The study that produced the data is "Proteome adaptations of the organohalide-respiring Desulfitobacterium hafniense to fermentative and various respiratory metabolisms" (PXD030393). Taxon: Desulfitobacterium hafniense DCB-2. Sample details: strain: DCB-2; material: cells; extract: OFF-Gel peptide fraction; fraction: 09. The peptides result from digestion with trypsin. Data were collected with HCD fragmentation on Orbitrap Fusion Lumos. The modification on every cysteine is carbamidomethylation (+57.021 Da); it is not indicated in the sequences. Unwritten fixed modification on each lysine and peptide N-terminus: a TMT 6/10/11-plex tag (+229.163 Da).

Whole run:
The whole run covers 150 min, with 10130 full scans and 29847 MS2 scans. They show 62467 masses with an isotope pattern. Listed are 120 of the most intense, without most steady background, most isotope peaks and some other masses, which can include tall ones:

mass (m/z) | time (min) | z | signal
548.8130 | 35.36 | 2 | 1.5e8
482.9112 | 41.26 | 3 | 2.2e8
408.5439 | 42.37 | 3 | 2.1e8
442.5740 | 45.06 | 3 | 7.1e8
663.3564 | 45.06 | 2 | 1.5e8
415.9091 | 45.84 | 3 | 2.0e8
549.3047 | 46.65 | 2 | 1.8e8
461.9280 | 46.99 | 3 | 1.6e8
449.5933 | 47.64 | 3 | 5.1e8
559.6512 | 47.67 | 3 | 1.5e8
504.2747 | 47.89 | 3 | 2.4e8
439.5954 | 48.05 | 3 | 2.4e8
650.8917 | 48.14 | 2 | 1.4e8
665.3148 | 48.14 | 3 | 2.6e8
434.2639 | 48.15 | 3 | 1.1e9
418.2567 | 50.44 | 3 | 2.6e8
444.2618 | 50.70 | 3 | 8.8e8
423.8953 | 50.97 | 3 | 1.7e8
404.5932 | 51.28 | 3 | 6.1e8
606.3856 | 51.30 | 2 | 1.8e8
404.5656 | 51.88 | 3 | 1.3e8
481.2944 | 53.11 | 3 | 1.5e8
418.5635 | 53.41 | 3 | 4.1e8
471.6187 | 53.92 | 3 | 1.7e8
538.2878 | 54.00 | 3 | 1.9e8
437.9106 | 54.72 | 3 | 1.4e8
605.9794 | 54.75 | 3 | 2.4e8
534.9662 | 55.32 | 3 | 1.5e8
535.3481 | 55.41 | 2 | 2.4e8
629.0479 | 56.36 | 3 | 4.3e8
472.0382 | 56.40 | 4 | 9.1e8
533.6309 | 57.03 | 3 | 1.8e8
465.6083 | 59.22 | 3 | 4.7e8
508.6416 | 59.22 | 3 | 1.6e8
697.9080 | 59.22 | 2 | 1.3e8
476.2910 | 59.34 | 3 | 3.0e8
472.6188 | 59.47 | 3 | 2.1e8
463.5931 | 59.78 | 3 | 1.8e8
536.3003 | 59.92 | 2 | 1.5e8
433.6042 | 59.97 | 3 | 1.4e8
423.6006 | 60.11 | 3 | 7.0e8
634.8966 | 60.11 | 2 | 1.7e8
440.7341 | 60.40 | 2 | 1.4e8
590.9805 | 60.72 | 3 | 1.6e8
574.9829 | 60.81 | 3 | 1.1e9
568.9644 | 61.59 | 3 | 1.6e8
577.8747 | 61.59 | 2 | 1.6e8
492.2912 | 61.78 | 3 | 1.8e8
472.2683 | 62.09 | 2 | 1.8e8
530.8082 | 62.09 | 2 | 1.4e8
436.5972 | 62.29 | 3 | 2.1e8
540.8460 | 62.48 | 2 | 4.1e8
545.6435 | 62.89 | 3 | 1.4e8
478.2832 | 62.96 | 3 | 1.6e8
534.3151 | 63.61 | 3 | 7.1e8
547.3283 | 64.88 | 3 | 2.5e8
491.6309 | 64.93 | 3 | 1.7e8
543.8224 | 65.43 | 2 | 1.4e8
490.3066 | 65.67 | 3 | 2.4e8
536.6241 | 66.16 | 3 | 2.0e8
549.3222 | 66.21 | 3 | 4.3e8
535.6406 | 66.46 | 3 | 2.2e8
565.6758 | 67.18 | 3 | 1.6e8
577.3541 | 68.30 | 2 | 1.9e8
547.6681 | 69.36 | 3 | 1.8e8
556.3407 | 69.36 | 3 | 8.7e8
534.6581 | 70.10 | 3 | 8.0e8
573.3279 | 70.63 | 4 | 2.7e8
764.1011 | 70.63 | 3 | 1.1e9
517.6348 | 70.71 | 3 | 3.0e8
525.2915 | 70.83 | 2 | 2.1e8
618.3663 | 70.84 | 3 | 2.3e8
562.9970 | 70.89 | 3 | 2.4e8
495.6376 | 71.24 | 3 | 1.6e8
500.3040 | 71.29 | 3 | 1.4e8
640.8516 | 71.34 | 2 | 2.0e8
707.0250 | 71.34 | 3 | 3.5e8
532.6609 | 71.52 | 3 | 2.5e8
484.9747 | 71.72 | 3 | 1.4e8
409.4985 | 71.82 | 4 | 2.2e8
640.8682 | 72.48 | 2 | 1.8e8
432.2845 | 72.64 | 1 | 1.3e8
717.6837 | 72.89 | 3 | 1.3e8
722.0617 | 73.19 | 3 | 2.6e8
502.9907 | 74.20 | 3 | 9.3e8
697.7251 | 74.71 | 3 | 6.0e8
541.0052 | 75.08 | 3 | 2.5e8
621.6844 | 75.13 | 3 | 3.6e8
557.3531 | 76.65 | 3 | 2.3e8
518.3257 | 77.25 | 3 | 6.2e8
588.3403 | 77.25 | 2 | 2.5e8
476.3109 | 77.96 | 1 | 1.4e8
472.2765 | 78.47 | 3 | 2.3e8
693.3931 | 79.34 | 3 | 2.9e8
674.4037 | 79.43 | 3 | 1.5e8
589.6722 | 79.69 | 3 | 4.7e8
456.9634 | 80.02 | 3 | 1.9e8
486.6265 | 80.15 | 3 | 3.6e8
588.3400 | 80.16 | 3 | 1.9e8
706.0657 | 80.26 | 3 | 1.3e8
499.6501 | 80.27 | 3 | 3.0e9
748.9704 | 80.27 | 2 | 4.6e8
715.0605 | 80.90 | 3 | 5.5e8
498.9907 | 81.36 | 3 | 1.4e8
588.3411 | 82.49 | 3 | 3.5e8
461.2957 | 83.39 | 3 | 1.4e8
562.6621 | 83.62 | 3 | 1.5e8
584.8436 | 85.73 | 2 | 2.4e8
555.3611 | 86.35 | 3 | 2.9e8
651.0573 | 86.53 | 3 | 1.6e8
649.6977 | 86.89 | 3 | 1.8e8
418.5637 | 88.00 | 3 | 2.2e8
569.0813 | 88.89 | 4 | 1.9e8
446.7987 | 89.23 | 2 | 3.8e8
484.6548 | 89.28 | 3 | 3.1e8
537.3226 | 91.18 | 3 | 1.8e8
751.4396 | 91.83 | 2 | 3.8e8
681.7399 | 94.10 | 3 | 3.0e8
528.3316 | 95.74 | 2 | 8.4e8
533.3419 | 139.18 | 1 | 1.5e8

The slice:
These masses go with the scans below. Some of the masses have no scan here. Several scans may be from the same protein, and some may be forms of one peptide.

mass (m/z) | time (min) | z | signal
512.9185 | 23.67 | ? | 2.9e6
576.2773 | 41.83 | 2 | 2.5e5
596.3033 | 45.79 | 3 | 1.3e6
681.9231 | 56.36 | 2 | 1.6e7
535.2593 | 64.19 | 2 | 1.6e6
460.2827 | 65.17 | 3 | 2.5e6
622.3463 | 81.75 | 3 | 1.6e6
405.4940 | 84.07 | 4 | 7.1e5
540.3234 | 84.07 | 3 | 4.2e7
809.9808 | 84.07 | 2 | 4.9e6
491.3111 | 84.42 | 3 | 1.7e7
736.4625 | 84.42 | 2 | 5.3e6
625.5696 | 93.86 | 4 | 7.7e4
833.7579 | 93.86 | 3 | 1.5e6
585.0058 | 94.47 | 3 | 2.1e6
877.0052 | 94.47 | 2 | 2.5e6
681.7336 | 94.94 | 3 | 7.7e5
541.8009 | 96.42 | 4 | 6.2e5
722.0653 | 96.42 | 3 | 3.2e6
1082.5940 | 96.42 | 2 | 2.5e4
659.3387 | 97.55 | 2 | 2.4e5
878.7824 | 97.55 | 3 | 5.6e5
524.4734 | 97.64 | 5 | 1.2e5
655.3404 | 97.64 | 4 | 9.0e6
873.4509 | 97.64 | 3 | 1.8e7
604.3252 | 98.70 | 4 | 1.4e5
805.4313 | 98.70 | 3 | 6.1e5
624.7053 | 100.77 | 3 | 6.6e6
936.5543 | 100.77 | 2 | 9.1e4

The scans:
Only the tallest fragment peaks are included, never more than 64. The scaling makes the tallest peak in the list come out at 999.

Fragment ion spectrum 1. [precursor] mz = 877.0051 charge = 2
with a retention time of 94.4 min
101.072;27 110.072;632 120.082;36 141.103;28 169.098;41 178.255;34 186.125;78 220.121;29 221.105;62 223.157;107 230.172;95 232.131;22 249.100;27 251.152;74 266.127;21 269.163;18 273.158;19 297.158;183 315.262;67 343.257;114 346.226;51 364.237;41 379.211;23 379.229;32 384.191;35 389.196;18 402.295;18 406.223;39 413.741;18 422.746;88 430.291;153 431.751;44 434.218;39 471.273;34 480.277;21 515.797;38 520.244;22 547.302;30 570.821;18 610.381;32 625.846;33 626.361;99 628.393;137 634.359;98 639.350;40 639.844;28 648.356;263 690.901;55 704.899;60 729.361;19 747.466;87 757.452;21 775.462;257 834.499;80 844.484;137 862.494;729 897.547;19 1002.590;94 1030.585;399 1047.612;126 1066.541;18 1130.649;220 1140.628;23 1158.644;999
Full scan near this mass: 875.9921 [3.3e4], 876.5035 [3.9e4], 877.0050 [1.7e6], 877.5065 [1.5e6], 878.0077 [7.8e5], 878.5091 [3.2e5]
Ranking: {"ISPTFSPAQHIIVN": "99%"}
From: Tryptophan synthase beta chain (trpB, B8FVH6)
Interpreted peaks: y2 +VN 232.131 | b1 +I 343.257 | b2 +S 430.291 | b4 +PT 628.393 | b5 +F 775.462 | b6 +S 862.494 | b8 +PA 1030.585 | b9 +Q 1158.644 | b10++ +H 648.356 | b11++ +I 704.899 | b4-H2O 610.381 | b5-H2O 757.452 | b6-H2O 844.484 | b9-H2O 1140.628 | b10-H2O++ 639.350 | b10-NH3++ 639.844 | a1 315.262 | a2 402.295 | a5 747.466 | a6 834.499 | a8 1002.590 | a9 1130.649 | internal PA-CO 141.103 | internal PA 169.098 | internal HI-CO 223.157 | internal HI 251.152 | internal QH 266.127 | internal PAQ 297.158 | internal HII 364.237 | internal QHI 379.211 | internal SPAQ 384.191 | internal PAQH 434.218 | internal PAQHI 547.302 | imm. Q 101.072 | imm. H 110.072 | imm. F 120.082 | tag ion 230.172

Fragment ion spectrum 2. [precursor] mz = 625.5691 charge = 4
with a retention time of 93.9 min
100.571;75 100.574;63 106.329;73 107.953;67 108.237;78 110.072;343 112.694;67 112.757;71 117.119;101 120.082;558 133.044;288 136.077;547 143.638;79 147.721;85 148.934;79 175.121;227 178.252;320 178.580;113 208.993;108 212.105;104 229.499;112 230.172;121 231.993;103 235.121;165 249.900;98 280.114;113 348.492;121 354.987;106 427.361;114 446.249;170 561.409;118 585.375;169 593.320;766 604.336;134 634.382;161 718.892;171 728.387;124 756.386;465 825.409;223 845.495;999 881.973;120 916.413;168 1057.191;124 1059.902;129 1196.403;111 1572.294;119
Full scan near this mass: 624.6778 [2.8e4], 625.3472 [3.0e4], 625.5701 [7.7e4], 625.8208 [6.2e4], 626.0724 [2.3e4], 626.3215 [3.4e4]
Ranking: {"DTFYCFGTAAGPHPYPTIVR": "90%"}
From: Tryptophan synthase beta chain (trpB, B8FVH6)
Interpreted peaks: y1 +R 175.121 | y5 585.375 | y7 +PY 845.495 | y11++ 604.336 | y14++ +GTA 718.892 | b2 +DT 446.249 | b3 +F 593.320 | b4 +Y 756.386 | b5 +C 916.413 | a4 728.387 | internal PH 235.121 | imm. H 110.072 | imm. F 120.082 | imm. C(cam) 133.044 | imm. Y 136.077 | tag ion 230.172

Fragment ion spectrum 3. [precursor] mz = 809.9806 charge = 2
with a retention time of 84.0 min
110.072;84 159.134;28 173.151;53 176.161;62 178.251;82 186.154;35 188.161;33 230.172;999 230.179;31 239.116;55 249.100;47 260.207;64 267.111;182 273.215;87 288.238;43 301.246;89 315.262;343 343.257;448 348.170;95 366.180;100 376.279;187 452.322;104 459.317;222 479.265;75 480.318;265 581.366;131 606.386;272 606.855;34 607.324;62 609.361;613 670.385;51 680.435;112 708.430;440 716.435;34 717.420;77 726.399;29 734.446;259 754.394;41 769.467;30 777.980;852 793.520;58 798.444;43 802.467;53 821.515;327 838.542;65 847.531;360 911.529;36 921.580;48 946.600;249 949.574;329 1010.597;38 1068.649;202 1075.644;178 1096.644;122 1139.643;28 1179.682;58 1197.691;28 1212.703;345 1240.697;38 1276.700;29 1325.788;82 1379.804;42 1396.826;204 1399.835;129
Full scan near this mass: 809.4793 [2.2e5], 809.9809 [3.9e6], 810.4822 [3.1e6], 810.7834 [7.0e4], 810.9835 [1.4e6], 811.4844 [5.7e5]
Ranking: {"IHEVLQFM[Oxidation]K": "99%"}
From: Methylenetetrahydrofolate reductase (Dhaf_0077, B8FY41)
Interpreted peaks: y1 +K 376.279 | y3 +FM[Oxidation] 670.385 | y4 +Q 798.444 | y5 +L 911.529 | y6 +V 1010.597 | y7 +E 1139.643 | y8 +H 1276.700 | b1 +I 343.257 | b2 +H 480.318 | b3 +E 609.361 | b4 +V 708.430 | b5 +L 821.515 | b6 +Q 949.574 | b7 +F 1096.644 | y2-CH4SO 459.317 | y3-CH4SO 606.386 | y4-CH4SO 734.446 | y5-CH4SO 847.531 | y6-CH4SO 946.600 | y7-CH4SO 1075.644 | y8-CH4SO 1212.703 | b8-CH4SO 1179.682 | a1 315.262 | a2 452.322 | a3 581.366 | a4 680.435 | a5 793.520 | a6 921.580 | a7 1068.649 | prec-CH4SO++ 777.980 | internal HEV-H2O 348.170 | internal HEV 366.180 | internal HEVL 479.265 | imm. H 110.072 | tag ion 230.172

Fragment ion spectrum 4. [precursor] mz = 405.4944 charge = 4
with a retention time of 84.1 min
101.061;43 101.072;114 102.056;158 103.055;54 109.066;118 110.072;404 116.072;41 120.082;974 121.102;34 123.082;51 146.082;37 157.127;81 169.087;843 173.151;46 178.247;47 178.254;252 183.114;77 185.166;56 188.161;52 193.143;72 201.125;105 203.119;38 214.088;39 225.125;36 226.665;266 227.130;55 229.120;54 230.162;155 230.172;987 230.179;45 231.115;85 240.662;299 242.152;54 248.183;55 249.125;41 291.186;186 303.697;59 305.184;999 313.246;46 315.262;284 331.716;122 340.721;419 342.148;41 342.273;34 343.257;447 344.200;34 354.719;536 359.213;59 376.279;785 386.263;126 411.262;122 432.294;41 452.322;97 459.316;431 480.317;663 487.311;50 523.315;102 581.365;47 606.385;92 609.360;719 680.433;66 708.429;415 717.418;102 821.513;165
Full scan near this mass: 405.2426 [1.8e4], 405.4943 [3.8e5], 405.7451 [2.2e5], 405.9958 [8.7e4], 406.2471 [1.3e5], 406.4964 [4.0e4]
The same neutral mass as scan 3, in a different charge state and at about the same time. The peaks in common include that scan's b1, b2, b3, b4, b5 and y1.
Ranking: {"IHEVLQFM[Oxidation]K": "99%"}
From: Methylenetetrahydrofolate reductase (Dhaf_0077, B8FY41)
Interpreted peaks: y1 +K 376.279 | y2 +M[Oxidation] 523.315 | b1 +I 343.257 | b2 +H 480.317 | b2++ 240.662 | b3 +E 609.360 | b3++ 305.184 | b4 +V 708.429 | b4++ 354.719 | b5 +L 821.513 | b5++ 411.262 | y2-CH4SO 459.316 | y3-CH4SO 606.385 | a1 315.262 | a2 452.322 | a3 581.365 | a4 680.433 | internal EV-CO 201.125 | internal EV 229.120 | internal LQ 242.152 | imm. Q 101.072 | imm. E 102.056 | imm. H 110.072 | imm. F 120.082 | tag ion 230.172

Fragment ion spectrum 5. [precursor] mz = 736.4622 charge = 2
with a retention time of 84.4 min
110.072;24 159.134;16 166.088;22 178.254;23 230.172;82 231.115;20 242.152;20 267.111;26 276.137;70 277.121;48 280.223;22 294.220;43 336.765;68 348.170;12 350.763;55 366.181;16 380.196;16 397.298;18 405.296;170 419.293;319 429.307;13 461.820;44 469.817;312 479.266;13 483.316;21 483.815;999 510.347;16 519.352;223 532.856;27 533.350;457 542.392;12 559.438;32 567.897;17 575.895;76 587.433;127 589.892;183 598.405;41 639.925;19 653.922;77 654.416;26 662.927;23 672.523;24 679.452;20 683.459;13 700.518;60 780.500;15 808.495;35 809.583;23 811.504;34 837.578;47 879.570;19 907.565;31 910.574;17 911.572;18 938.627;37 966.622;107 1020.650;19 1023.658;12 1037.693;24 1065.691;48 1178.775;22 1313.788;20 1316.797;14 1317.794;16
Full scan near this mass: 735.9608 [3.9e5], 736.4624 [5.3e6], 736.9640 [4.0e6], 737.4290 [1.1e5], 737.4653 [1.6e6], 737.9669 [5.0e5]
Ranking: {"KIHEVLQF": "99%"}
From: Methylenetetrahydrofolate reductase (Dhaf_0077, B8FY41)
Interpreted peaks: y1 +F 166.088 | b1 +K 587.433 | b2 +I 700.518 | b3 +H 837.578 | b4 +E 966.622 | b4++ 483.815 | b5 +V 1065.691 | b5++ 533.350 | b6 +L 1178.775 | b6++ 589.892 | b7++ +Q 653.922 | y2-H2O 276.137 | y2-NH3 277.121 | a1 559.438 | a2 672.523 | a3 809.583 | a4 938.627 | a5 1037.693 | internal LQ 242.152 | internal HE 267.111 | internal HEV-H2O 348.170 | internal HEV 366.181 | internal IHE 380.196 | internal IHEV 479.266 | imm. H 110.072 | tag ion 230.172

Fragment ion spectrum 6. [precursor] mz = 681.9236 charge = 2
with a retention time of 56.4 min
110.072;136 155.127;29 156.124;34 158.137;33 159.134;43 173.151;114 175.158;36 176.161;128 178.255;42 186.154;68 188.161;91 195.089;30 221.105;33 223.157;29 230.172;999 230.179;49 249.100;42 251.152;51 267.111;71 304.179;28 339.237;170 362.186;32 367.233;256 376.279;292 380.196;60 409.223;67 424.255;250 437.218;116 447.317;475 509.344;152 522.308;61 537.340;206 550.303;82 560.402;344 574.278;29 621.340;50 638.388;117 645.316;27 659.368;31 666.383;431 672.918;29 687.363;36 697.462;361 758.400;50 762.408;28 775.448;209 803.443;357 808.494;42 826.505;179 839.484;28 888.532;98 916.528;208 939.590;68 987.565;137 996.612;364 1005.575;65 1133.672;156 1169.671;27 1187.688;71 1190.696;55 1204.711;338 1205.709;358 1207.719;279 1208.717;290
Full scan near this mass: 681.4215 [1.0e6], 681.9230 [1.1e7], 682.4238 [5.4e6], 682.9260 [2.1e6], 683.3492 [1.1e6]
Ranking: {"HGLEHLAK": "99%"}
From: Methylenetetrahydrofolate reductase (Dhaf_0077, B8FY41)
Interpreted peaks: y1 +K 376.279 | y2 +A 447.317 | y3 +L 560.402 | y4 +H 697.462 | y5 +E 826.505 | y6 +L 939.590 | y7 +G 996.612 | b1 +H 367.233 | b2 +G 424.255 | b3 +L 537.340 | b4 +E 666.383 | b5 +H 803.443 | b6 +L 916.528 | b7 +A 987.565 | y5-H2O 808.494 | a1 339.237 | a3 509.344 | a4 638.388 | a5 775.448 | a6 888.532 | prec-H2O++ 672.918 | internal HL-CO 223.157 | internal EH-H2O 249.100 | internal HL 251.152 | internal EH 267.111 | internal LEH-H2O 362.186 | internal LEH 380.196 | internal GLEH 437.218 | imm. H 110.072 | tag ion 230.172

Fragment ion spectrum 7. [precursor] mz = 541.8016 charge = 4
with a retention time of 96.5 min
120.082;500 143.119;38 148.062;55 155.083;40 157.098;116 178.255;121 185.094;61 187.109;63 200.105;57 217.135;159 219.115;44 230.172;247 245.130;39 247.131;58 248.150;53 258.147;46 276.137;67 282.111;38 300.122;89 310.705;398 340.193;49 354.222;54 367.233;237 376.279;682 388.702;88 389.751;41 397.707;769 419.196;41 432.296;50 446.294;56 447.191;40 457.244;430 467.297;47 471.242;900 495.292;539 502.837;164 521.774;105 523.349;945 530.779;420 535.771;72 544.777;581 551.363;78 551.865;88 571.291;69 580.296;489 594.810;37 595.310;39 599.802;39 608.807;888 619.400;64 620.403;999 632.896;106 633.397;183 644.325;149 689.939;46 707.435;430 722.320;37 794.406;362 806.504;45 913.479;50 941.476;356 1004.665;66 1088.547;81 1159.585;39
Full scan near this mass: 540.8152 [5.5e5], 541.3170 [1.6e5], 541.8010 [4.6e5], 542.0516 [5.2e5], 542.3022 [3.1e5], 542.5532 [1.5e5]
Ranking: {"HQPSDFFAGAAVSPFK": "99%"}
From: Methylenetetrahydrofolate reductase (Dhaf_0077, B8FY41)
Interpreted peaks: y1 +K 376.279 | y2 +F 523.349 | y3 +P 620.403 | y3++ 310.705 | y4 +S 707.435 | y4++ 354.222 | y5 +V 806.504 | b1 +H 367.233 | b2 +Q 495.292 | b2++ 248.150 | b4++ +PS 340.193 | b5 +D 794.406 | b5++ 397.707 | b6 +F 941.476 | b6++ 471.242 | b7 +F 1088.547 | b7++ 544.777 | b8 +A 1159.585 | b8++ 580.296 | b9++ +G 608.807 | b10++ +A 644.325 | b5-H2O++ 388.702 | b7-H2O++ 535.771 | b8-H2O++ 571.291 | b9-H2O++ 599.802 | a2 467.297 | a6 913.479 | internal PS-CO 157.098 | internal PS 185.094 | internal VS 187.109 | internal AGA 200.105 | internal PF-CO 217.135 | internal FA 219.115 | internal PF 245.130 | internal AVS 258.147 | internal FAG 276.137 | internal PSD-H2O 282.111 | internal PSD 300.122 | internal PSDF 447.191 | imm. F 120.082 | tag ion 230.172

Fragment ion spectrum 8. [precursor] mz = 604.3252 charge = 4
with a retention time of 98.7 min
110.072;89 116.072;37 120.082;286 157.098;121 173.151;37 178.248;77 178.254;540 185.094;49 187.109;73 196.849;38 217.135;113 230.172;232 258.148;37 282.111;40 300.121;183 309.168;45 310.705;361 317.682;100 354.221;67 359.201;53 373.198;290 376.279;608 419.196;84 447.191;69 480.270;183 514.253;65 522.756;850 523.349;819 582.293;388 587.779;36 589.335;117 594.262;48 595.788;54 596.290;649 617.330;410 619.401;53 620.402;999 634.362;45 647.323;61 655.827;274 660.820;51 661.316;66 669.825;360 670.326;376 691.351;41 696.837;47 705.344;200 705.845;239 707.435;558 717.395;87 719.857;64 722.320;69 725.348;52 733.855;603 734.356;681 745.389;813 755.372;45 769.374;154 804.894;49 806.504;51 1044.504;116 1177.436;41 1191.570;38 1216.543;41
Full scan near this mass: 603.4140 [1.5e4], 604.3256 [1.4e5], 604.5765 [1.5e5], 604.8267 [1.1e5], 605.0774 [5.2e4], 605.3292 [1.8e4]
Relative to scan 7, this peptide measures about 250.09 Da heavier. Shared peaks include scan 7's y1, y2, y3, y3++, y4, y4++ and y5. Shifted by that mass, divided by the ion's charge: that scan's b1 to 617.330 (b3 here), b2 to 745.389 (b4 here), b2++ to 373.198 (b4++ here), b5 to 1044.504 (b7 here), b5++ to 522.756 (b7++ here).
Ranking: {"SYHQPSDFFAGAAVSPFK": "99%"}
From: Methylenetetrahydrofolate reductase (Dhaf_0077, B8FY41)
Interpreted peaks: y1 +K 376.279 | y2 +F 523.349 | y3 +P 620.402 | y3++ 310.705 | y4 +S 707.435 | y4++ 354.221 | y5 +V 806.504 | b2 +SY 480.270 | b3 +H 617.330 | b3++ 309.168 | b4 +Q 745.389 | b4++ 373.198 | b7 +PSD 1044.504 | b7++ 522.756 | b8 +F 1191.570 | b8++ 596.290 | b9++ +F 669.825 | b10++ +A 705.344 | b11++ +G 733.855 | b12++ +A 769.374 | b13++ +A 804.894 | b8-NH3++ 587.779 | b9-H2O++ 660.820 | b9-NH3++ 661.316 | b10-NH3++ 696.837 | b11-NH3++ 725.348 | a3 589.335 | a4 717.395 | internal PS-CO 157.098 | internal PS 185.094 | internal VS 187.109 | internal AVS 258.148 | internal PSD-H2O 282.111 | internal PSD 300.121 | internal PSDF 447.191 | internal PSDFF 594.262 | imm. H 110.072 | imm. F 120.082 | tag ion 230.172 | b9++ isotope 670.326 | b10++ isotope 705.845 | b11++ isotope 734.356

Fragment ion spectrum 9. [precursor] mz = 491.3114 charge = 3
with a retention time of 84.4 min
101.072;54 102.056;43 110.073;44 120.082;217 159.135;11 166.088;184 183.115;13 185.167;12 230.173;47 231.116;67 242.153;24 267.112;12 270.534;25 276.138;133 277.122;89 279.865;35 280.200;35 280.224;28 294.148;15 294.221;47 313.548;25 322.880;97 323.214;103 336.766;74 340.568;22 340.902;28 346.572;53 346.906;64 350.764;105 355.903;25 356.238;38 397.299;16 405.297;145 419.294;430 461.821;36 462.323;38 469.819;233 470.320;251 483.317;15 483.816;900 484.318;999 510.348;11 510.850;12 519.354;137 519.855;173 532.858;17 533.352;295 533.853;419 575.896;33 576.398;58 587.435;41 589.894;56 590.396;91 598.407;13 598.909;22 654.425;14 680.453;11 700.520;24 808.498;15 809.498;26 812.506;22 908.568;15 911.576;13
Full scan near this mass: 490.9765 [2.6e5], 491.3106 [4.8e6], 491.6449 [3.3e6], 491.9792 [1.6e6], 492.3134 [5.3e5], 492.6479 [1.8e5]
Same neutral mass as scan 5, at another charge and at about the same time. Shared peaks include scan 5's b1, b2, b4++, b5++, b6++ and y1.
Ranking: {"KIHEVLQF": "99%"}
From: Methylenetetrahydrofolate reductase (Dhaf_0077, B8FY41)
Interpreted peaks: y1 +F 166.088 | y2 +Q 294.148 | b1 +K 587.435 | b1++ 294.221 | b2 +I 700.520 | b2++ 350.764 | b3++ +H 419.294 | b4++ +E 483.816 | b5++ +V 533.352 | b6++ +L 589.894 | y2-H2O 276.138 | y2-NH3 277.122 | imm. Q 101.072 | imm. E 102.056 | imm. H 110.073 | imm. F 120.082 | tag ion 230.173 | b4++ isotope 484.318

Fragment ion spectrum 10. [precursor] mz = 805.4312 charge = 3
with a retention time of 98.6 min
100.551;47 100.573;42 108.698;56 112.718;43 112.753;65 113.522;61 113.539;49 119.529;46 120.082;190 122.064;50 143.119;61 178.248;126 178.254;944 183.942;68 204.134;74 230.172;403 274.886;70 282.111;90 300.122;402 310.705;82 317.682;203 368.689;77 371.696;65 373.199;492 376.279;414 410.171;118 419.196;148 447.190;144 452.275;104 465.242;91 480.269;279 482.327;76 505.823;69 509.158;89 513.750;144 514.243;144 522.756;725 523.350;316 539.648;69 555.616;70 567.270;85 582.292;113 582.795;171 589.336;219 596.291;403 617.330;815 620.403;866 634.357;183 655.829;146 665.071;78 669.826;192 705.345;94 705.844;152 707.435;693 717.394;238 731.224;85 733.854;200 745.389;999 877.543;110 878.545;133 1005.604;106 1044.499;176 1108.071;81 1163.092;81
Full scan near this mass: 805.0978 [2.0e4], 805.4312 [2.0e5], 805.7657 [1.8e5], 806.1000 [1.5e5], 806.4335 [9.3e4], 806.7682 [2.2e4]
Same neutral mass as scan 8, in a different charge state and at about the same time. The peaks in common include that scan's b9++, b10++, b11++, y1, y2, y3, y3++ and y4.
Ranking: {"SYHQPSDFFAGAAVSPFK": "99%"}
From: Methylenetetrahydrofolate reductase (Dhaf_0077, B8FY41)
Interpreted peaks: y1 +K 376.279 | y2 +F 523.350 | y3 +P 620.403 | y3++ 310.705 | y4 +S 707.435 | y6 +AV 877.543 | y8 +GA 1005.604 | b2 +SY 480.269 | b3 +H 617.330 | b4 +Q 745.389 | b4++ 373.199 | b6++ +PS 465.242 | b7 +D 1044.499 | b7++ 522.756 | b8++ +F 596.291 | b9++ +F 669.826 | b10++ +A 705.345 | b11++ +G 733.854 | b7-H2O++ 513.750 | b7-NH3++ 514.243 | a2 452.275 | a3 589.336 | a4 717.394 | internal PSD-H2O 282.111 | internal PSD 300.122 | internal PSDF 447.190 | imm. F 120.082 | tag ion 230.172 | b10++ isotope 705.844

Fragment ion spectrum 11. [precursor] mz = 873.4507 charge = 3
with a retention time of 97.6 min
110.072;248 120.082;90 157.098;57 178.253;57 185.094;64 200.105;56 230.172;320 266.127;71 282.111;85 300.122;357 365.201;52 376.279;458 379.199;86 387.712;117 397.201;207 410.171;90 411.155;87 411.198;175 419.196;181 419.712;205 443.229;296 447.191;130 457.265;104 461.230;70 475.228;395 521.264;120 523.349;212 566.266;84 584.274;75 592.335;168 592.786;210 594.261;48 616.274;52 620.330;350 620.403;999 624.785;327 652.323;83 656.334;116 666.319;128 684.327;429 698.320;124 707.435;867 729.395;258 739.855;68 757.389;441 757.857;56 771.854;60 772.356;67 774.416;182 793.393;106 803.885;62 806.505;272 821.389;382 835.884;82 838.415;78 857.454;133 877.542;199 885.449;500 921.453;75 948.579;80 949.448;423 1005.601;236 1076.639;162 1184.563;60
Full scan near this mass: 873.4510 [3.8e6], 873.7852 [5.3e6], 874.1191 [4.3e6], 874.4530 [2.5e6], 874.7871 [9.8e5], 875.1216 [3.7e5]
Against scan 10, this peptide measures about 204.06 Da heavier. The peaks in common include scan 10's y1, y2, y3, y4, y6 and y8. Shifted by that mass, divided by the ion's charge: scan 10's b2 to 684.327 (b4 here), b3 to 821.389 (b5 here), b4 to 949.448 (b6 here), b4++ to 475.228 (b6++ here), b7++ to 624.785 (b9++ here).
Ranking: {"GM[Oxidation]SYHQPSDFFAGAAVSPFK": "99%"}
From: Methylenetetrahydrofolate reductase (Dhaf_0077, B8FY41)
Interpreted peaks: y1 +K 376.279 | y2 +F 523.349 | y3 +P 620.403 | y4 +S 707.435 | y5 +V 806.505 | y6 +A 877.542 | y7 +A 948.579 | y8 +G 1005.601 | y9 +A 1076.639 | b3 +GM[Oxidation]S 521.264 | b4 +Y 684.327 | b5 +H 821.389 | b5++ 411.198 | b6 +Q 949.448 | b6++ 475.228 | b9++ +PSD 624.785 | b10++ +F 698.320 | b11++ +F 771.854 | b13++ +AG 835.884 | b3-CH4SO 457.265 | b4-CH4SO 620.330 | b4-H2O 666.319 | b5-CH4SO 757.389 | b6-CH4SO 885.449 | b9-CH4SO 1184.563 | b9-NH3++ 616.274 | a4 656.334 | a5 793.393 | a6 921.453 | internal PS-CO 157.098 | internal PS 185.094 | internal AGA 200.105 | internal HQ 266.127 | internal PSD-H2O 282.111 | internal PSD 300.122 | internal DFF 410.171 | internal PSDF 447.191 | internal PSDFF 594.261 | imm. H 110.072 | imm. F 120.082 | tag ion 230.172 | b11++ isotope 772.356

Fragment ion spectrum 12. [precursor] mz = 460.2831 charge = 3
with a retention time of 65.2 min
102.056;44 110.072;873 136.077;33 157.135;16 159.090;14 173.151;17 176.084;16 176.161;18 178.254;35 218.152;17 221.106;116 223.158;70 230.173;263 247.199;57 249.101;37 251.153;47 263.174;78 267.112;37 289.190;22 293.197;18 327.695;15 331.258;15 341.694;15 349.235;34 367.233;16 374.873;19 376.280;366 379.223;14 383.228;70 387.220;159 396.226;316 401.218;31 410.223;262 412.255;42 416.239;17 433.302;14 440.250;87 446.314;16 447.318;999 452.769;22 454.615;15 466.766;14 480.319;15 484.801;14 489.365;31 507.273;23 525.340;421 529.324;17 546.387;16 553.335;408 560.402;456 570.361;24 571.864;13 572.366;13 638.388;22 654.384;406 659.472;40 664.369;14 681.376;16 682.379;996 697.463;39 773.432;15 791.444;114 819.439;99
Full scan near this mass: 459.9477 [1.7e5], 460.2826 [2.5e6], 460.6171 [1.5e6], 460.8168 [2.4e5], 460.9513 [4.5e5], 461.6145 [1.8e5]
Against scan 6, this peptide measures about 15.99 Da heavier. Shared peaks include that scan's y1, y2, y3 and y4. Shifted by that mass: that scan's b1 to 383.228, b2 to 440.250, b3 to 553.335, b4 to 682.379, b5 to 819.439.
Ranking: {"H[Oxidation]GLEHLAK": "75%", "none of these": "25%"}
From: Methylenetetrahydrofolate reductase (Dhaf_0077, B8FY41), if the peptide is right
Interpreted peaks: y1 +K 376.280 | y2 +A 447.318 | y3 +L 560.402 | y4 +H 697.463 | y4++ 349.235 | b1 +H[Oxidation] 383.228 | b2 +G 440.250 | b3 +L 553.335 | b4 +E 682.379 | b4++ 341.694 | b5 +H 819.439 | b5++ 410.223 | b6++ +L 466.766 | b4-H2O 664.369 | b5-H2O++ 401.218 | a2 412.255 | a3 525.340 | a4 654.384 | a5 791.444 | internal HL-CO 223.158 | internal EH-H2O 249.101 | internal HL 251.153 | internal EH 267.112 | imm. E 102.056 | imm. H 110.072 | tag ion 230.173

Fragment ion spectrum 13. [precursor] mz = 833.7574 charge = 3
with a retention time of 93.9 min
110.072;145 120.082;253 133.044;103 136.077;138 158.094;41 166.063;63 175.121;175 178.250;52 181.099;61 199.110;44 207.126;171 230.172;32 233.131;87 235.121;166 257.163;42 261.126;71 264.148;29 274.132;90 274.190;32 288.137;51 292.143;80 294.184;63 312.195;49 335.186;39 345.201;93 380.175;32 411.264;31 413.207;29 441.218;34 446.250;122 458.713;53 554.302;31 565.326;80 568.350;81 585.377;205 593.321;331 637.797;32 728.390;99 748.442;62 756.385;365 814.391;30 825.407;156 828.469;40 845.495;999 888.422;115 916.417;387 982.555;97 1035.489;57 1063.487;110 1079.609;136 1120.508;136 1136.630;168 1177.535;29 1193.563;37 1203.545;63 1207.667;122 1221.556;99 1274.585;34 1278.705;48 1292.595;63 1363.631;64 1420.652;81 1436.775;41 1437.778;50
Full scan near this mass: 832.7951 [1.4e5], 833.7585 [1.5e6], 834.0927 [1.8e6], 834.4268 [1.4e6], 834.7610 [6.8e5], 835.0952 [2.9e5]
The same neutral mass as scan 2, at another charge and at about the same time. Recurring here: scan 2's b2, b3, b4, b5, y1, y5 and y7.
Ranking: {"DTFYCFGTAAGPHPYPTIVR": "99%"}
From: Tryptophan synthase beta chain (trpB, B8FVH6)
Interpreted peaks: y1 +R 175.121 | y2 +V 274.190 | y5 +PTI 585.377 | y6 +Y 748.442 | y7 +P 845.495 | y8 +H 982.555 | y9 +P 1079.609 | y10 +G 1136.630 | y11 +A 1207.667 | y12 +A 1278.705 | y14 +GT 1436.775 | b1 +D 345.201 | b2 +T 446.250 | b3 +F 593.321 | b4 +Y 756.385 | b5 +C 916.417 | b6 +F 1063.487 | b7 +G 1120.508 | b8 +T 1221.556 | b9 +A 1292.595 | b10 +A 1363.631 | b11 +G 1420.652 | y1-NH3 158.094 | y2-NH3 257.163 | y5-NH3 568.350 | y7-NH3 828.469 | b8-H2O 1203.545 | b9-H2O 1274.585 | a3 565.326 | a4 728.390 | a5 888.422 | a6 1035.489 | a8 1193.563 | internal PT-H2O 181.099 | internal PT 199.110 | internal PH-CO 207.126 | internal PY-CO 233.131 | internal PH 235.121 | internal PY 261.126 | internal GPH 292.143 | internal PTI-H2O 294.184 | internal PTI 312.195 | internal PTIV 411.264 | imm. H 110.072 | imm. F 120.082 | imm. C(cam) 133.044 | imm. Y 136.077 | tag ion 230.172 | y14 isotope 1437.778

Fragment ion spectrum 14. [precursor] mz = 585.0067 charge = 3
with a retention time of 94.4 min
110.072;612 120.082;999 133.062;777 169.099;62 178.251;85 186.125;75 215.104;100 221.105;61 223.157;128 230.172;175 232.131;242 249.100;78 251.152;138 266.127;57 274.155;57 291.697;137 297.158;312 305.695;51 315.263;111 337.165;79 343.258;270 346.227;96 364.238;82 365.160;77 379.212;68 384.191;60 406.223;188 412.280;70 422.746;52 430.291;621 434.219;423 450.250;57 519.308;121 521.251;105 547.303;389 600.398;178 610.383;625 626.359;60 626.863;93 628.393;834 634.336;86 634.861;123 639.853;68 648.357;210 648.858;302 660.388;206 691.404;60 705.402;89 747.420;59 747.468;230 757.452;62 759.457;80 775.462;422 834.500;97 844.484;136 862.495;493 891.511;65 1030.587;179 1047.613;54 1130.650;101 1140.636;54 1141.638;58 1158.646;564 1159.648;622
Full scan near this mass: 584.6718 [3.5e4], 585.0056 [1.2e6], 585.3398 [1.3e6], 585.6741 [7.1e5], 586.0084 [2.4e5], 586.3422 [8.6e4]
Same neutral mass as scan 1, at another charge and at about the same time. Shared peaks include scan 1's b2, b4, b5, b6, b8, b9, b10++ and y2.
Ranking: {"ISPTFSPAQHIIVN": "99%"}
From: Tryptophan synthase beta chain (trpB, B8FVH6)
Interpreted peaks: y1 +N 133.062 | y2 +V 232.131 | y8 891.511 | b1 +I 343.258 | b2 +S 430.291 | b4 +PT 628.393 | b5 +F 775.462 | b6 +S 862.495 | b8 +PA 1030.587 | b9 +Q 1158.646 | b10++ +H 648.357 | y2-NH3 215.104 | b2-H2O 412.280 | b4-H2O 610.383 | b5-H2O 757.452 | b6-H2O 844.484 | b9-H2O 1140.636 | a1 315.263 | a4 600.398 | a5 747.468 | a6 834.500 | a9 1130.650 | internal PA 169.099 | internal HI-CO 223.157 | internal HI 251.152 | internal QH 266.127 | internal PAQ 297.158 | internal AQH 337.165 | internal HII 364.238 | internal QHI 379.212 | internal SPAQ 384.191 | internal PAQH 434.219 | internal AQHI 450.250 | internal PAQHI 547.303 | internal PAQHII 660.388 | imm. H 110.072 | imm. F 120.082 | tag ion 230.172 | b10++ isotope 648.858 | b9-H2O isotope 1141.638 | b9 isotope 1159.648

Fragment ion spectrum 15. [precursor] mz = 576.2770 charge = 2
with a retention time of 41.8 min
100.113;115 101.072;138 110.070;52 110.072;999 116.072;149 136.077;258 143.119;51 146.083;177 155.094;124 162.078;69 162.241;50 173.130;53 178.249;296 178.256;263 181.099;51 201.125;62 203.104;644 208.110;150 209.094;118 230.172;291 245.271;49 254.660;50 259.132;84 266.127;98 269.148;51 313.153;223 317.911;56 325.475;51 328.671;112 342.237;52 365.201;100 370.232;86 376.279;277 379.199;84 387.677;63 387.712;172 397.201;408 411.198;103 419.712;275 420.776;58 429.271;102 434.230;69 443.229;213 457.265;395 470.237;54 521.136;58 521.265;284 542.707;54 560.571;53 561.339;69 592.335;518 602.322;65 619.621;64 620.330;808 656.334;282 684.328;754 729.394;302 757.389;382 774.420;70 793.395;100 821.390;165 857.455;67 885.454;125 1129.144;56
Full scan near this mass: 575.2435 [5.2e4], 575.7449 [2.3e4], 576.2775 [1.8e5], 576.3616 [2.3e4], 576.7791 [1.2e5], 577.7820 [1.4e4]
Relative to scan 11, the neutral mass is about 1466.79 Da lighter. Shared peaks include scan 11's b3, b4, b5 and b5++.
Ranking: {"GM[Oxidation]SYHQPS": "98%"}
From: Methylenetetrahydrofolate reductase (Dhaf_0077, B8FY41)
Interpreted peaks: y2 +PS 203.104 | b2 +GM[Oxidation] 434.230 | b3 +S 521.265 | b4 +Y 684.328 | b5 +H 821.390 | b5++ 411.198 | y3-H2O 313.153 | b2-CH4SO 370.232 | b3-CH4SO 457.265 | b4-CH4SO 620.330 | b5-CH4SO 757.389 | b6-CH4SO 885.454 | a4 656.334 | a5 793.395 | imm. Q 101.072 | imm. H 110.072 | imm. Y 136.077 | tag ion 230.172

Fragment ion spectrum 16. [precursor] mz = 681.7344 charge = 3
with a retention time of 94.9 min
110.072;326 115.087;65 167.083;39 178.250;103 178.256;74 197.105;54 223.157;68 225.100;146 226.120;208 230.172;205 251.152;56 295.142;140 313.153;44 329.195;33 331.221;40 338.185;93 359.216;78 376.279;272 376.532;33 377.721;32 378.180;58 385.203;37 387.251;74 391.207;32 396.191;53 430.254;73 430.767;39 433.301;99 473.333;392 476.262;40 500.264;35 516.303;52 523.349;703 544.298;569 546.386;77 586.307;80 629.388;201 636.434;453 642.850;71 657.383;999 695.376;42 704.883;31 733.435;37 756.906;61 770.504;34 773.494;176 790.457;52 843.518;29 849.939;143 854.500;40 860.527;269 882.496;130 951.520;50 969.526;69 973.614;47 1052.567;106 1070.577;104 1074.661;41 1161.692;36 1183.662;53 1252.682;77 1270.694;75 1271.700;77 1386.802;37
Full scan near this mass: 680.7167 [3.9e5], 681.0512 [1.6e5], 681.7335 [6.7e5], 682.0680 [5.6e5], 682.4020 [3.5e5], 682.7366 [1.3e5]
Ranking: {"EANLPQSTISHLFK": "99%"}
From: Transcriptional regulator, XRE family (Dhaf_3917, B8FSE4)
Interpreted peaks: y1 +K 376.279 | y2 +F 523.349 | y3 +L 636.434 | y4 +H 773.494 | y4++ 387.251 | y5 +S 860.527 | y5++ 430.767 | y6 +I 973.614 | y7 +T 1074.661 | y8 +S 1161.692 | y10 +PQ 1386.802 | b1 +E 359.216 | b2 +A 430.254 | b3 +N 544.298 | b4 +L 657.383 | b6 +PQ 882.496 | b7 +S 969.526 | b8 +T 1070.577 | b9 +I 1183.662 | b10 +S 1270.694 | b7-H2O 951.520 | b8-H2O 1052.567 | b10-H2O 1252.682 | b11-H2O++ 695.376 | a1 331.221 | a3 516.303 | a4 629.388 | a6 854.500 | internal SH-CO 197.105 | internal HL-CO 223.157 | internal SH 225.100 | internal PQ 226.120 | internal HL 251.152 | internal PQS-H2O 295.142 | internal PQS 313.153 | internal ISH 338.185 | imm. H 110.072 | tag ion 230.172 | b10 isotope 1271.700

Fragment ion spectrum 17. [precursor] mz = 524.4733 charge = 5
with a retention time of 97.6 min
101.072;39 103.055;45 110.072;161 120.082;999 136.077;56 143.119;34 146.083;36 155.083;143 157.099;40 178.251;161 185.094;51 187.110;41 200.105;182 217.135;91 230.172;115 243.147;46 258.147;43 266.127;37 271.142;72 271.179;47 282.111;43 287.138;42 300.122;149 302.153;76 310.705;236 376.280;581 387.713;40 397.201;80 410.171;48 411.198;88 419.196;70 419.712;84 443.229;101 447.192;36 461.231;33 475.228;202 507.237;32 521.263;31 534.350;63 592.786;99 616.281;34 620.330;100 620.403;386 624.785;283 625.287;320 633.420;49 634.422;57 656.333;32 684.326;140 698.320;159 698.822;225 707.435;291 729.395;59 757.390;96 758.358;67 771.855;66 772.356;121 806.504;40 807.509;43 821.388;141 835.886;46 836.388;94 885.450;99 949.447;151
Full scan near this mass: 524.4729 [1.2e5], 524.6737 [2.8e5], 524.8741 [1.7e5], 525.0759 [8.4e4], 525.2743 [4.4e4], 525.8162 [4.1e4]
Same neutral mass as scan 11, at another charge and at about the same time. Shared peaks include that scan's b9++, b10++, b11++, b13++, y1, y3, y4 and y5.
Ranking: {"GM[Oxidation]SYHQPSDFFAGAAVSPFK": "99%"}
From: Methylenetetrahydrofolate reductase (Dhaf_0077, B8FY41)
Interpreted peaks: y1 +K 376.280 | y3 +PF 620.403 | y3++ 310.705 | y4 +S 707.435 | y5 +V 806.504 | b3 +GM[Oxidation]S 521.263 | b4 +Y 684.326 | b5 +H 821.388 | b5++ 411.198 | b6 +Q 949.447 | b6++ 475.228 | b9++ +PSD 624.785 | b10++ +F 698.320 | b11++ +F 771.855 | b13++ +AG 835.886 | b4-CH4SO 620.330 | b5-CH4SO 757.390 | b6-CH4SO 885.450 | a4 656.333 | internal PS-CO 157.099 | internal PS 185.094 | internal VS 187.110 | internal AGA 200.105 | internal AVS 258.147 | internal HQ 266.127 | internal AGAA 271.142 | internal PSD-H2O 282.111 | internal PSD 300.122 | internal PSDF 447.192 | imm. Q 101.072 | imm. H 110.072 | imm. F 120.082 | imm. Y 136.077 | tag ion 230.172 | b9++ isotope 625.287 | b10++ isotope 698.822 | b11++ isotope 772.356

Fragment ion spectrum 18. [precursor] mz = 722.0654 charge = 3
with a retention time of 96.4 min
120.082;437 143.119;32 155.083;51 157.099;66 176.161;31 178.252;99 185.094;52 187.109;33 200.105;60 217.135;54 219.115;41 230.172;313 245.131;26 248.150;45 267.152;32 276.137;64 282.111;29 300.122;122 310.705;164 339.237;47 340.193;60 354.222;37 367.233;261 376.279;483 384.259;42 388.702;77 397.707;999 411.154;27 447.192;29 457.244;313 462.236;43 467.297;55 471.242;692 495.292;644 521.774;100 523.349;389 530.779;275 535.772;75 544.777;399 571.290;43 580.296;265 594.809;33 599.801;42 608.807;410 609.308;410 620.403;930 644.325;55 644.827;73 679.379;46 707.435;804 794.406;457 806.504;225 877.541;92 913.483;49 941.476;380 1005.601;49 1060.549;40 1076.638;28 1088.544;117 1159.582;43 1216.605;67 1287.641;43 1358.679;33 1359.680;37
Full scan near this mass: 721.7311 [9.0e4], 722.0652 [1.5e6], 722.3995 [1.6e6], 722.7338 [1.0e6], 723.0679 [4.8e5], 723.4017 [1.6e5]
Same neutral mass as scan 7, at another charge and at about the same time. Shared peaks include scan 7's b10++, y1, y2, y3, y3++, y4, y4++ and y5.
Ranking: {"HQPSDFFAGAAVSPFK": "99%"}
From: Methylenetetrahydrofolate reductase (Dhaf_0077, B8FY41)
Interpreted peaks: y1 +K 376.279 | y2 +F 523.349 | y3 +P 620.403 | y3++ 310.705 | y4 +S 707.435 | y4++ 354.222 | y5 +V 806.504 | y6 +A 877.541 | y8 +GA 1005.601 | y9 +A 1076.638 | b1 +H 367.233 | b2 +Q 495.292 | b2++ 248.150 | b4 +PS 679.379 | b4++ 340.193 | b5 +D 794.406 | b5++ 397.707 | b6 +F 941.476 | b6++ 471.242 | b7 +F 1088.544 | b7++ 544.777 | b8 +A 1159.582 | b8++ 580.296 | b9 +G 1216.605 | b9++ 608.807 | b10 +A 1287.641 | b10++ 644.325 | b11 +A 1358.679 | b5-H2O++ 388.702 | b6-H2O++ 462.236 | b7-H2O++ 535.772 | b8-H2O++ 571.290 | b9-H2O++ 599.801 | a1 339.237 | a2 467.297 | a6 913.483 | a7 1060.549 | internal PS-CO 157.099 | internal PS 185.094 | internal VS 187.109 | internal AGA 200.105 | internal PF-CO 217.135 | internal FA 219.115 | internal PF 245.131 | internal FAG 276.137 | internal PSD-H2O 282.111 | internal PSD 300.122 | internal PSDF 447.192 | imm. F 120.082 | tag ion 230.172 | b9++ isotope 609.308 | b10++ isotope 644.827 | b11 isotope 1359.680

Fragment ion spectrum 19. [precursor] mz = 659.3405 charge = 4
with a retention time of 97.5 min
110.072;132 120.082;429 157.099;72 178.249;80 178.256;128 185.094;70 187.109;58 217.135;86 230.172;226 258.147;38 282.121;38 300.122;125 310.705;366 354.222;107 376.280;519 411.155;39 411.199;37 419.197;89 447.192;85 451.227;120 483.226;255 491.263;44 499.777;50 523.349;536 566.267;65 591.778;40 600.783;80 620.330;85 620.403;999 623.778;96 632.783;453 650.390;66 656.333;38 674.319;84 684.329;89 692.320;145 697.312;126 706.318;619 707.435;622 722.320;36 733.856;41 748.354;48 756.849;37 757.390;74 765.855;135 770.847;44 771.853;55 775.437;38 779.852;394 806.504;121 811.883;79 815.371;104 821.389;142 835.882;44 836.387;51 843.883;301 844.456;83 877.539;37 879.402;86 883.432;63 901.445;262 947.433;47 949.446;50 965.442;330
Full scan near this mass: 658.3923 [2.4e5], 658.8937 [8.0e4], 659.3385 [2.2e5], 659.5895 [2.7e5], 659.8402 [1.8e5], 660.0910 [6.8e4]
Ranking: {"GM[Oxidation]SYH[Oxidation]QPSDFFAGAAVSPFK": "30%", "GM[Oxidation]SYHQP[Oxidation]SDFFAGAAVSPFK": "10%", "none of these": "60%"}
From: Methylenetetrahydrofolate reductase (Dhaf_0077, B8FY41), if the peptide is right
Interpreted peaks under the best match: y1 +K 376.280 | y2 +F 523.349 | y3 +P 620.403 | y3++ 310.705 | y4 +S 707.435 | y4++ 354.222 | y5 +V 806.504 | y6 +A 877.539 | b4 684.329 | b5++ +H[Oxidation] 419.197 | b6 +Q 965.442 | b6++ 483.226 | b9++ +PSD 632.783 | b10++ +F 706.318 | b11++ +F 779.852 | b12++ +A 815.371 | b13++ +G 843.883 | b14++ +A 879.402 | b4-CH4SO 620.330 | b6-CH4SO 901.445 | b6-H2O 947.433 | b8-H2O++ 566.267 | b9-H2O++ 623.778 | b10-H2O++ 697.312 | b11-H2O++ 770.847 | a4 656.333 | internal PS-CO 157.099 | internal PS 185.094 | internal VS 187.109 | internal AVS 258.147 | internal H[Oxidation]Q 282.121 | internal PSD 300.122 | internal PSDF 447.192 | imm. H 110.072 | imm. F 120.082 | tag ion 230.172

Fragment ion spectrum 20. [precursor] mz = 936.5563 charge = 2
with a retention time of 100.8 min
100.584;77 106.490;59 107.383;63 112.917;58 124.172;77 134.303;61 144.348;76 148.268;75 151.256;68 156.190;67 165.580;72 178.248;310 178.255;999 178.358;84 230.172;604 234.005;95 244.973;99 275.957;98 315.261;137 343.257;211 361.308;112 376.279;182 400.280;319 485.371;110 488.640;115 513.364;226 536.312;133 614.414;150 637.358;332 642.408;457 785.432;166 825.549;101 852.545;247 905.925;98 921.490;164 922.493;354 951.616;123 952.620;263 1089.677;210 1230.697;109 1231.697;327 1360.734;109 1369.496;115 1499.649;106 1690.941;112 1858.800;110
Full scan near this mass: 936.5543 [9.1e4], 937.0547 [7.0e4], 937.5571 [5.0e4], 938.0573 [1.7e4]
Ranking: {"LGIEPLVHFTCK": "99%"}
From: Methylenetetrahydrofolate reductase (Dhaf_0077, B8FY41)
Interpreted peaks: y1 +K 376.279 | y2 +C 536.312 | y3 +T 637.358 | y5 +HF 921.490 | y8 +PLV 1230.697 | b1 +L 343.257 | b2 +G 400.280 | b3 +I 513.364 | b4 +E 642.408 | b6 +PL 852.545 | b7 +V 951.616 | a1 315.261 | a3 485.371 | a4 614.414 | tag ion 230.172

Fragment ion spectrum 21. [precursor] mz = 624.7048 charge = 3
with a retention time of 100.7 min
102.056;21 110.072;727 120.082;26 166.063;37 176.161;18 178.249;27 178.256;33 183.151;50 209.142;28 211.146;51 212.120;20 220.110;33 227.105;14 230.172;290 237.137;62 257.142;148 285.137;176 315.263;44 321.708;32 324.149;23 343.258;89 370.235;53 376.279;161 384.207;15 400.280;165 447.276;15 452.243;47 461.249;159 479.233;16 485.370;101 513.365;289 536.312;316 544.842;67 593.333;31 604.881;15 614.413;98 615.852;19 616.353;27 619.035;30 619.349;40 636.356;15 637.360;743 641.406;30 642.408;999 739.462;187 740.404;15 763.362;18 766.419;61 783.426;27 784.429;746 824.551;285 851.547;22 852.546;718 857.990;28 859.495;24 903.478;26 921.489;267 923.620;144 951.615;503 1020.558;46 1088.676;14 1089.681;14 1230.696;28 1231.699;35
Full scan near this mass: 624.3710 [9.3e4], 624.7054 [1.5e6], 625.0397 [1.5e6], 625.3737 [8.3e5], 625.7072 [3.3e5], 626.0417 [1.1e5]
The same neutral mass as scan 20, in a different charge state and at about the same time. Recurring here: scan 20's b4, b6, b7, y1, y2, y3, y5 and y8.
Ranking: {"LGIEPLVHFTCK": "99%"}
From: Methylenetetrahydrofolate reductase (Dhaf_0077, B8FY41)
Interpreted peaks: y1 +K 376.279 | y2 +C 536.312 | y3 +T 637.360 | y4 +F 784.429 | y5 +H 921.489 | y5++ 461.249 | y6 +V 1020.558 | y8 +PL 1230.696 | y8++ 615.852 | b1 +L 343.258 | b2 +G 400.280 | b3 +I 513.365 | b4 +E 642.408 | b5 +P 739.462 | b6 +L 852.546 | b7 +V 951.615 | b8 +H 1088.676 | b8++ 544.842 | y3-H2O 619.349 | y4-H2O 766.419 | y4-NH3++ 384.207 | y5-H2O 903.478 | y5-H2O++ 452.243 | a1 315.263 | a3 485.370 | a4 614.413 | a6 824.551 | a7 923.620 | prec-NH3+++ 619.035 | internal PL-CO 183.151 | internal VH-CO 209.142 | internal PL 211.146 | internal EP 227.105 | internal VH 237.137 | internal HF-CO 257.142 | internal HF 285.137 | internal PLVH 447.276 | imm. E 102.056 | imm. H 110.072 | imm. F 120.082 | tag ion 230.172 | y8++ isotope 616.353 | b8 isotope 1089.681 | y8 isotope 1231.699

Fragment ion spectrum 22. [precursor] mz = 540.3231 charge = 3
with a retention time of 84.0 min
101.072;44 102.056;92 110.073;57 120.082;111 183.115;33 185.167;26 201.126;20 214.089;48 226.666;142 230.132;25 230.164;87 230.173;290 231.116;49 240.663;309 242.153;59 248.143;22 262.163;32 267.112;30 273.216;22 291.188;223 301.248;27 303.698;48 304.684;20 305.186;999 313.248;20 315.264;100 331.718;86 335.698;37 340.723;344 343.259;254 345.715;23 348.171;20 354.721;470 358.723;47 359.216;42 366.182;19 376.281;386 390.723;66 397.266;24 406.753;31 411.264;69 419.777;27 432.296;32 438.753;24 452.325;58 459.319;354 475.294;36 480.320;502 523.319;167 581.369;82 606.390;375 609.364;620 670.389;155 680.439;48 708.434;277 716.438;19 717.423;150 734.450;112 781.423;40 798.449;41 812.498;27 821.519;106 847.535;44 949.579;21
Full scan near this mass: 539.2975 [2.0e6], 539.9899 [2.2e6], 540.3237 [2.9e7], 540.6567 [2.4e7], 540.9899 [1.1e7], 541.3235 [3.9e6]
The same neutral mass as scan 3, at another charge and at about the same time. Shared peaks include that scan's b2, b3, b4, b5, b6, y1, y3 and y4.
Ranking: {"IHEVLQFM[Oxidation]K": "99%"}
From: Methylenetetrahydrofolate reductase (Dhaf_0077, B8FY41)
Interpreted peaks: y1 +K 376.281 | y2 +M[Oxidation] 523.319 | y2++ 262.163 | y3 +F 670.389 | y3++ 335.698 | y4 +Q 798.449 | b1 +I 343.259 | b2 +H 480.320 | b2++ 240.663 | b3 +E 609.364 | b3++ 305.186 | b4 +V 708.434 | b4++ 354.721 | b5 +L 821.519 | b5++ 411.264 | b6 +Q 949.579 | b6++ 475.294 | y2-CH4SO 459.319 | y2-CH4SO++ 230.164 | y3-CH4SO 606.390 | y3-CH4SO++ 303.698 | y4-CH4SO 734.450 | y4-NH3 781.423 | y5-CH4SO 847.535 | b4-H2O++ 345.715 | a1 315.264 | a2 452.325 | a3 581.369 | a4 680.439 | internal LQ 242.153 | internal HE 267.112 | internal HEV-H2O 348.171 | internal HEV 366.182 | imm. Q 101.072 | imm. E 102.056 | imm. H 110.073 | imm. F 120.082 | tag ion 230.173

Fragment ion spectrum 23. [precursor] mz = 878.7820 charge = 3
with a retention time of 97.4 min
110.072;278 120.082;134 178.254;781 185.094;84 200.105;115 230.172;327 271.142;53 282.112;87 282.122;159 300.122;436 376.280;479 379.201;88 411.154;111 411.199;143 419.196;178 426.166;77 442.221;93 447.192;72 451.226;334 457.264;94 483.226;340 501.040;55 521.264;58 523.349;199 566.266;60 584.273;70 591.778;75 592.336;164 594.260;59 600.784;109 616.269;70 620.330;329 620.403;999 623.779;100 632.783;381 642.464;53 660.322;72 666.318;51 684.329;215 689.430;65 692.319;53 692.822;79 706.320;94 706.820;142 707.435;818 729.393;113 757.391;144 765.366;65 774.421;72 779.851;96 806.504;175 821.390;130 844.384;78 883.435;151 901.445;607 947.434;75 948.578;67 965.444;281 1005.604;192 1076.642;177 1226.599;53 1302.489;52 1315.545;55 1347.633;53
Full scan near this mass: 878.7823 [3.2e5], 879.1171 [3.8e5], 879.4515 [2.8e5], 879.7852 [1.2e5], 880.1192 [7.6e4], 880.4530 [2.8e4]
Ranking: {"GM[Oxidation]SYH[Oxidation]QPSDFFAGAAVSPFK": "30%", "none of these": "70%"}
From: Methylenetetrahydrofolate reductase (Dhaf_0077, B8FY41), if the peptide is right
Interpreted peaks: y1 +K 376.280 | y2 +F 523.349 | y3 +P 620.403 | y4 +S 707.435 | y5 +V 806.504 | y7 +AA 948.578 | y8 +G 1005.604 | y9 +A 1076.642 | b3 +GM[Oxidation]S 521.264 | b4 +Y 684.329 | b5++ +H[Oxidation] 419.196 | b6 +Q 965.444 | b6++ 483.226 | b9++ +PSD 632.783 | b10++ +F 706.320 | b11++ +F 779.851 | y4-H2O 689.430 | b3-CH4SO 457.264 | b4-CH4SO 620.330 | b4-H2O 666.318 | b6-CH4SO 901.445 | b6-H2O 947.434 | b8-H2O++ 566.266 | b9-H2O++ 623.779 | b10-CH4SO 1347.633 | internal PS 185.094 | internal AGA 200.105 | internal AGAA 271.142 | internal PSD-H2O 282.112 | internal H[Oxidation]Q 282.122 | internal PSD 300.122 | internal PSDF 447.192 | internal PSDFF 594.260 | imm. H 110.072 | imm. F 120.082 | tag ion 230.172 | b10++ isotope 706.820

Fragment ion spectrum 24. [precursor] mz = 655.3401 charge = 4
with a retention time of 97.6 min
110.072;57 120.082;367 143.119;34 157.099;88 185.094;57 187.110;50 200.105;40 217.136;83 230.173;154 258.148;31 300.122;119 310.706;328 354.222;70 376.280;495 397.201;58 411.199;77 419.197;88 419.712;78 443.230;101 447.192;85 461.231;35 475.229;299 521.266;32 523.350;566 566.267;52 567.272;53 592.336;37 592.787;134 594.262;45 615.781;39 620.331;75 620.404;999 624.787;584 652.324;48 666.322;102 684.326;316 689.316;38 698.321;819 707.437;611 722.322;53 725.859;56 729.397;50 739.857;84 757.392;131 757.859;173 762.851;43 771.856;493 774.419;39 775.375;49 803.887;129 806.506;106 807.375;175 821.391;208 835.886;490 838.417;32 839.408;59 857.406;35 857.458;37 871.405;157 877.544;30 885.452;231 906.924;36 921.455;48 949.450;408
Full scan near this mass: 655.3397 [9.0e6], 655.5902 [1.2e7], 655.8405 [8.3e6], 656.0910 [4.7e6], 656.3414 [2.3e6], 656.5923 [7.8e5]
Same neutral mass as scan 11, in a different charge state and at about the same time. Recurring here: scan 11's b11++, b13++, y1, y2, y3, y4, y5 and y6.
Ranking: {"GM[Oxidation]SYHQPSDFFAGAAVSPFK": "99%"}
From: Methylenetetrahydrofolate reductase (Dhaf_0077, B8FY41)
Interpreted peaks: y1 +K 376.280 | y2 +F 523.350 | y3 +P 620.404 | y3++ 310.706 | y4 +S 707.437 | y4++ 354.222 | y5 +V 806.506 | y6 +A 877.544 | b3 +GM[Oxidation]S 521.266 | b4 +Y 684.326 | b5 +H 821.391 | b5++ 411.199 | b6 +Q 949.450 | b6++ 475.229 | b8++ +PS 567.272 | b9++ +D 624.787 | b10++ +F 698.321 | b11++ +F 771.856 | b12++ +A 807.375 | b13++ +G 835.886 | b14++ +A 871.405 | b15++ +A 906.924 | b4-CH4SO 620.331 | b4-H2O 666.322 | b5-CH4SO 757.392 | b6-CH4SO 885.452 | b9-H2O++ 615.781 | b10-H2O++ 689.316 | b11-H2O++ 762.851 | a6 921.455 | internal PS-CO 157.099 | internal PS 185.094 | internal VS 187.110 | internal AGA 200.105 | internal AVS 258.148 | internal PSD 300.122 | internal PSDF 447.192 | internal PSDFF 594.262 | imm. H 110.072 | imm. F 120.082 | tag ion 230.173

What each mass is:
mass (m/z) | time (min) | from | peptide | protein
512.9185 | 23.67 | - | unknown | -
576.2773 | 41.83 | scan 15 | GM[Oxidation]SYHQPS | Methylenetetrahydrofolate reductase (B8FY41)
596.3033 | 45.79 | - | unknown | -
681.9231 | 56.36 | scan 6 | HGLEHLAK | Methylenetetrahydrofolate reductase (B8FY41)
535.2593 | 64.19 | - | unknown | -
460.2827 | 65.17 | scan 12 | H[Oxidation]GLEHLAK (uncertain) | Methylenetetrahydrofolate reductase (B8FY41), if the peptide is right
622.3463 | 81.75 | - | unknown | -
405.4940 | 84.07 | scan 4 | IHEVLQFM[Oxidation]K | Methylenetetrahydrofolate reductase (B8FY41)
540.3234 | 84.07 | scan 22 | IHEVLQFM[Oxidation]K | Methylenetetrahydrofolate reductase (B8FY41)
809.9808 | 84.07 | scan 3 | IHEVLQFM[Oxidation]K | Methylenetetrahydrofolate reductase (B8FY41)
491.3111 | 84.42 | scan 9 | KIHEVLQF | Methylenetetrahydrofolate reductase (B8FY41)
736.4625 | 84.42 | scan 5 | KIHEVLQF | Methylenetetrahydrofolate reductase (B8FY41)
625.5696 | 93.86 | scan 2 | DTFYCFGTAAGPHPYPTIVR | trpB
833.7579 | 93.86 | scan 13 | DTFYCFGTAAGPHPYPTIVR | trpB
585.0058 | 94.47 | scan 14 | ISPTFSPAQHIIVN | trpB
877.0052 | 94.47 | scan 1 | ISPTFSPAQHIIVN | trpB
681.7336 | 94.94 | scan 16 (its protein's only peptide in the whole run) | EANLPQSTISHLFK | Transcriptional regulator, XRE family (B8FSE4) (rests on one peptide)
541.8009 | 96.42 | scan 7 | HQPSDFFAGAAVSPFK | Methylenetetrahydrofolate reductase (B8FY41)
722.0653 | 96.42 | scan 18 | HQPSDFFAGAAVSPFK | Methylenetetrahydrofolate reductase (B8FY41)
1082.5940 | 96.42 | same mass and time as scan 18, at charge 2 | HQPSDFFAGAAVSPFK | Methylenetetrahydrofolate reductase (B8FY41)
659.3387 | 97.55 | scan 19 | GM[Oxidation]SYH[Oxidation]QPSDFFAGAAVSPFK (only a guess) | Methylenetetrahydrofolate reductase (B8FY41), if the peptide is right
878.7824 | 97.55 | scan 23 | GM[Oxidation]SYH[Oxidation]QPSDFFAGAAVSPFK (only a guess) | Methylenetetrahydrofolate reductase (B8FY41), if the peptide is right
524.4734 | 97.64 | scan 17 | GM[Oxidation]SYHQPSDFFAGAAVSPFK | Methylenetetrahydrofolate reductase (B8FY41)
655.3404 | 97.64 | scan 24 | GM[Oxidation]SYHQPSDFFAGAAVSPFK | Methylenetetrahydrofolate reductase (B8FY41)
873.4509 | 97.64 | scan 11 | GM[Oxidation]SYHQPSDFFAGAAVSPFK | Methylenetetrahydrofolate reductase (B8FY41)
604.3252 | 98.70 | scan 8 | SYHQPSDFFAGAAVSPFK | Methylenetetrahydrofolate reductase (B8FY41)
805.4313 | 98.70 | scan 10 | SYHQPSDFFAGAAVSPFK | Methylenetetrahydrofolate reductase (B8FY41)
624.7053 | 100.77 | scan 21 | LGIEPLVHFTCK | Methylenetetrahydrofolate reductase (B8FY41)
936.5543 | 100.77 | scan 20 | LGIEPLVHFTCK | Methylenetetrahydrofolate reductase (B8FY41)

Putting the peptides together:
- Scans 1, 2, 13 and 14: 2 peptides of Tryptophan synthase beta chain (trpB, B8FVH6). These scans cover residues 190-209 and 368-381 of its 399 residues.
- Scans 3, 4, 5, 6, 7, 8, 9, 10, 11, 15, 17, 18, 20, 21, 22 and 24: 8 peptides of Methylenetetrahydrofolate reductase (Dhaf_0077, B8FY41). These scans cover residues 75-86, 153-172, 206-215 and 396-403 of its 523 residues. Scans 12, 19 and 23 may belong here too.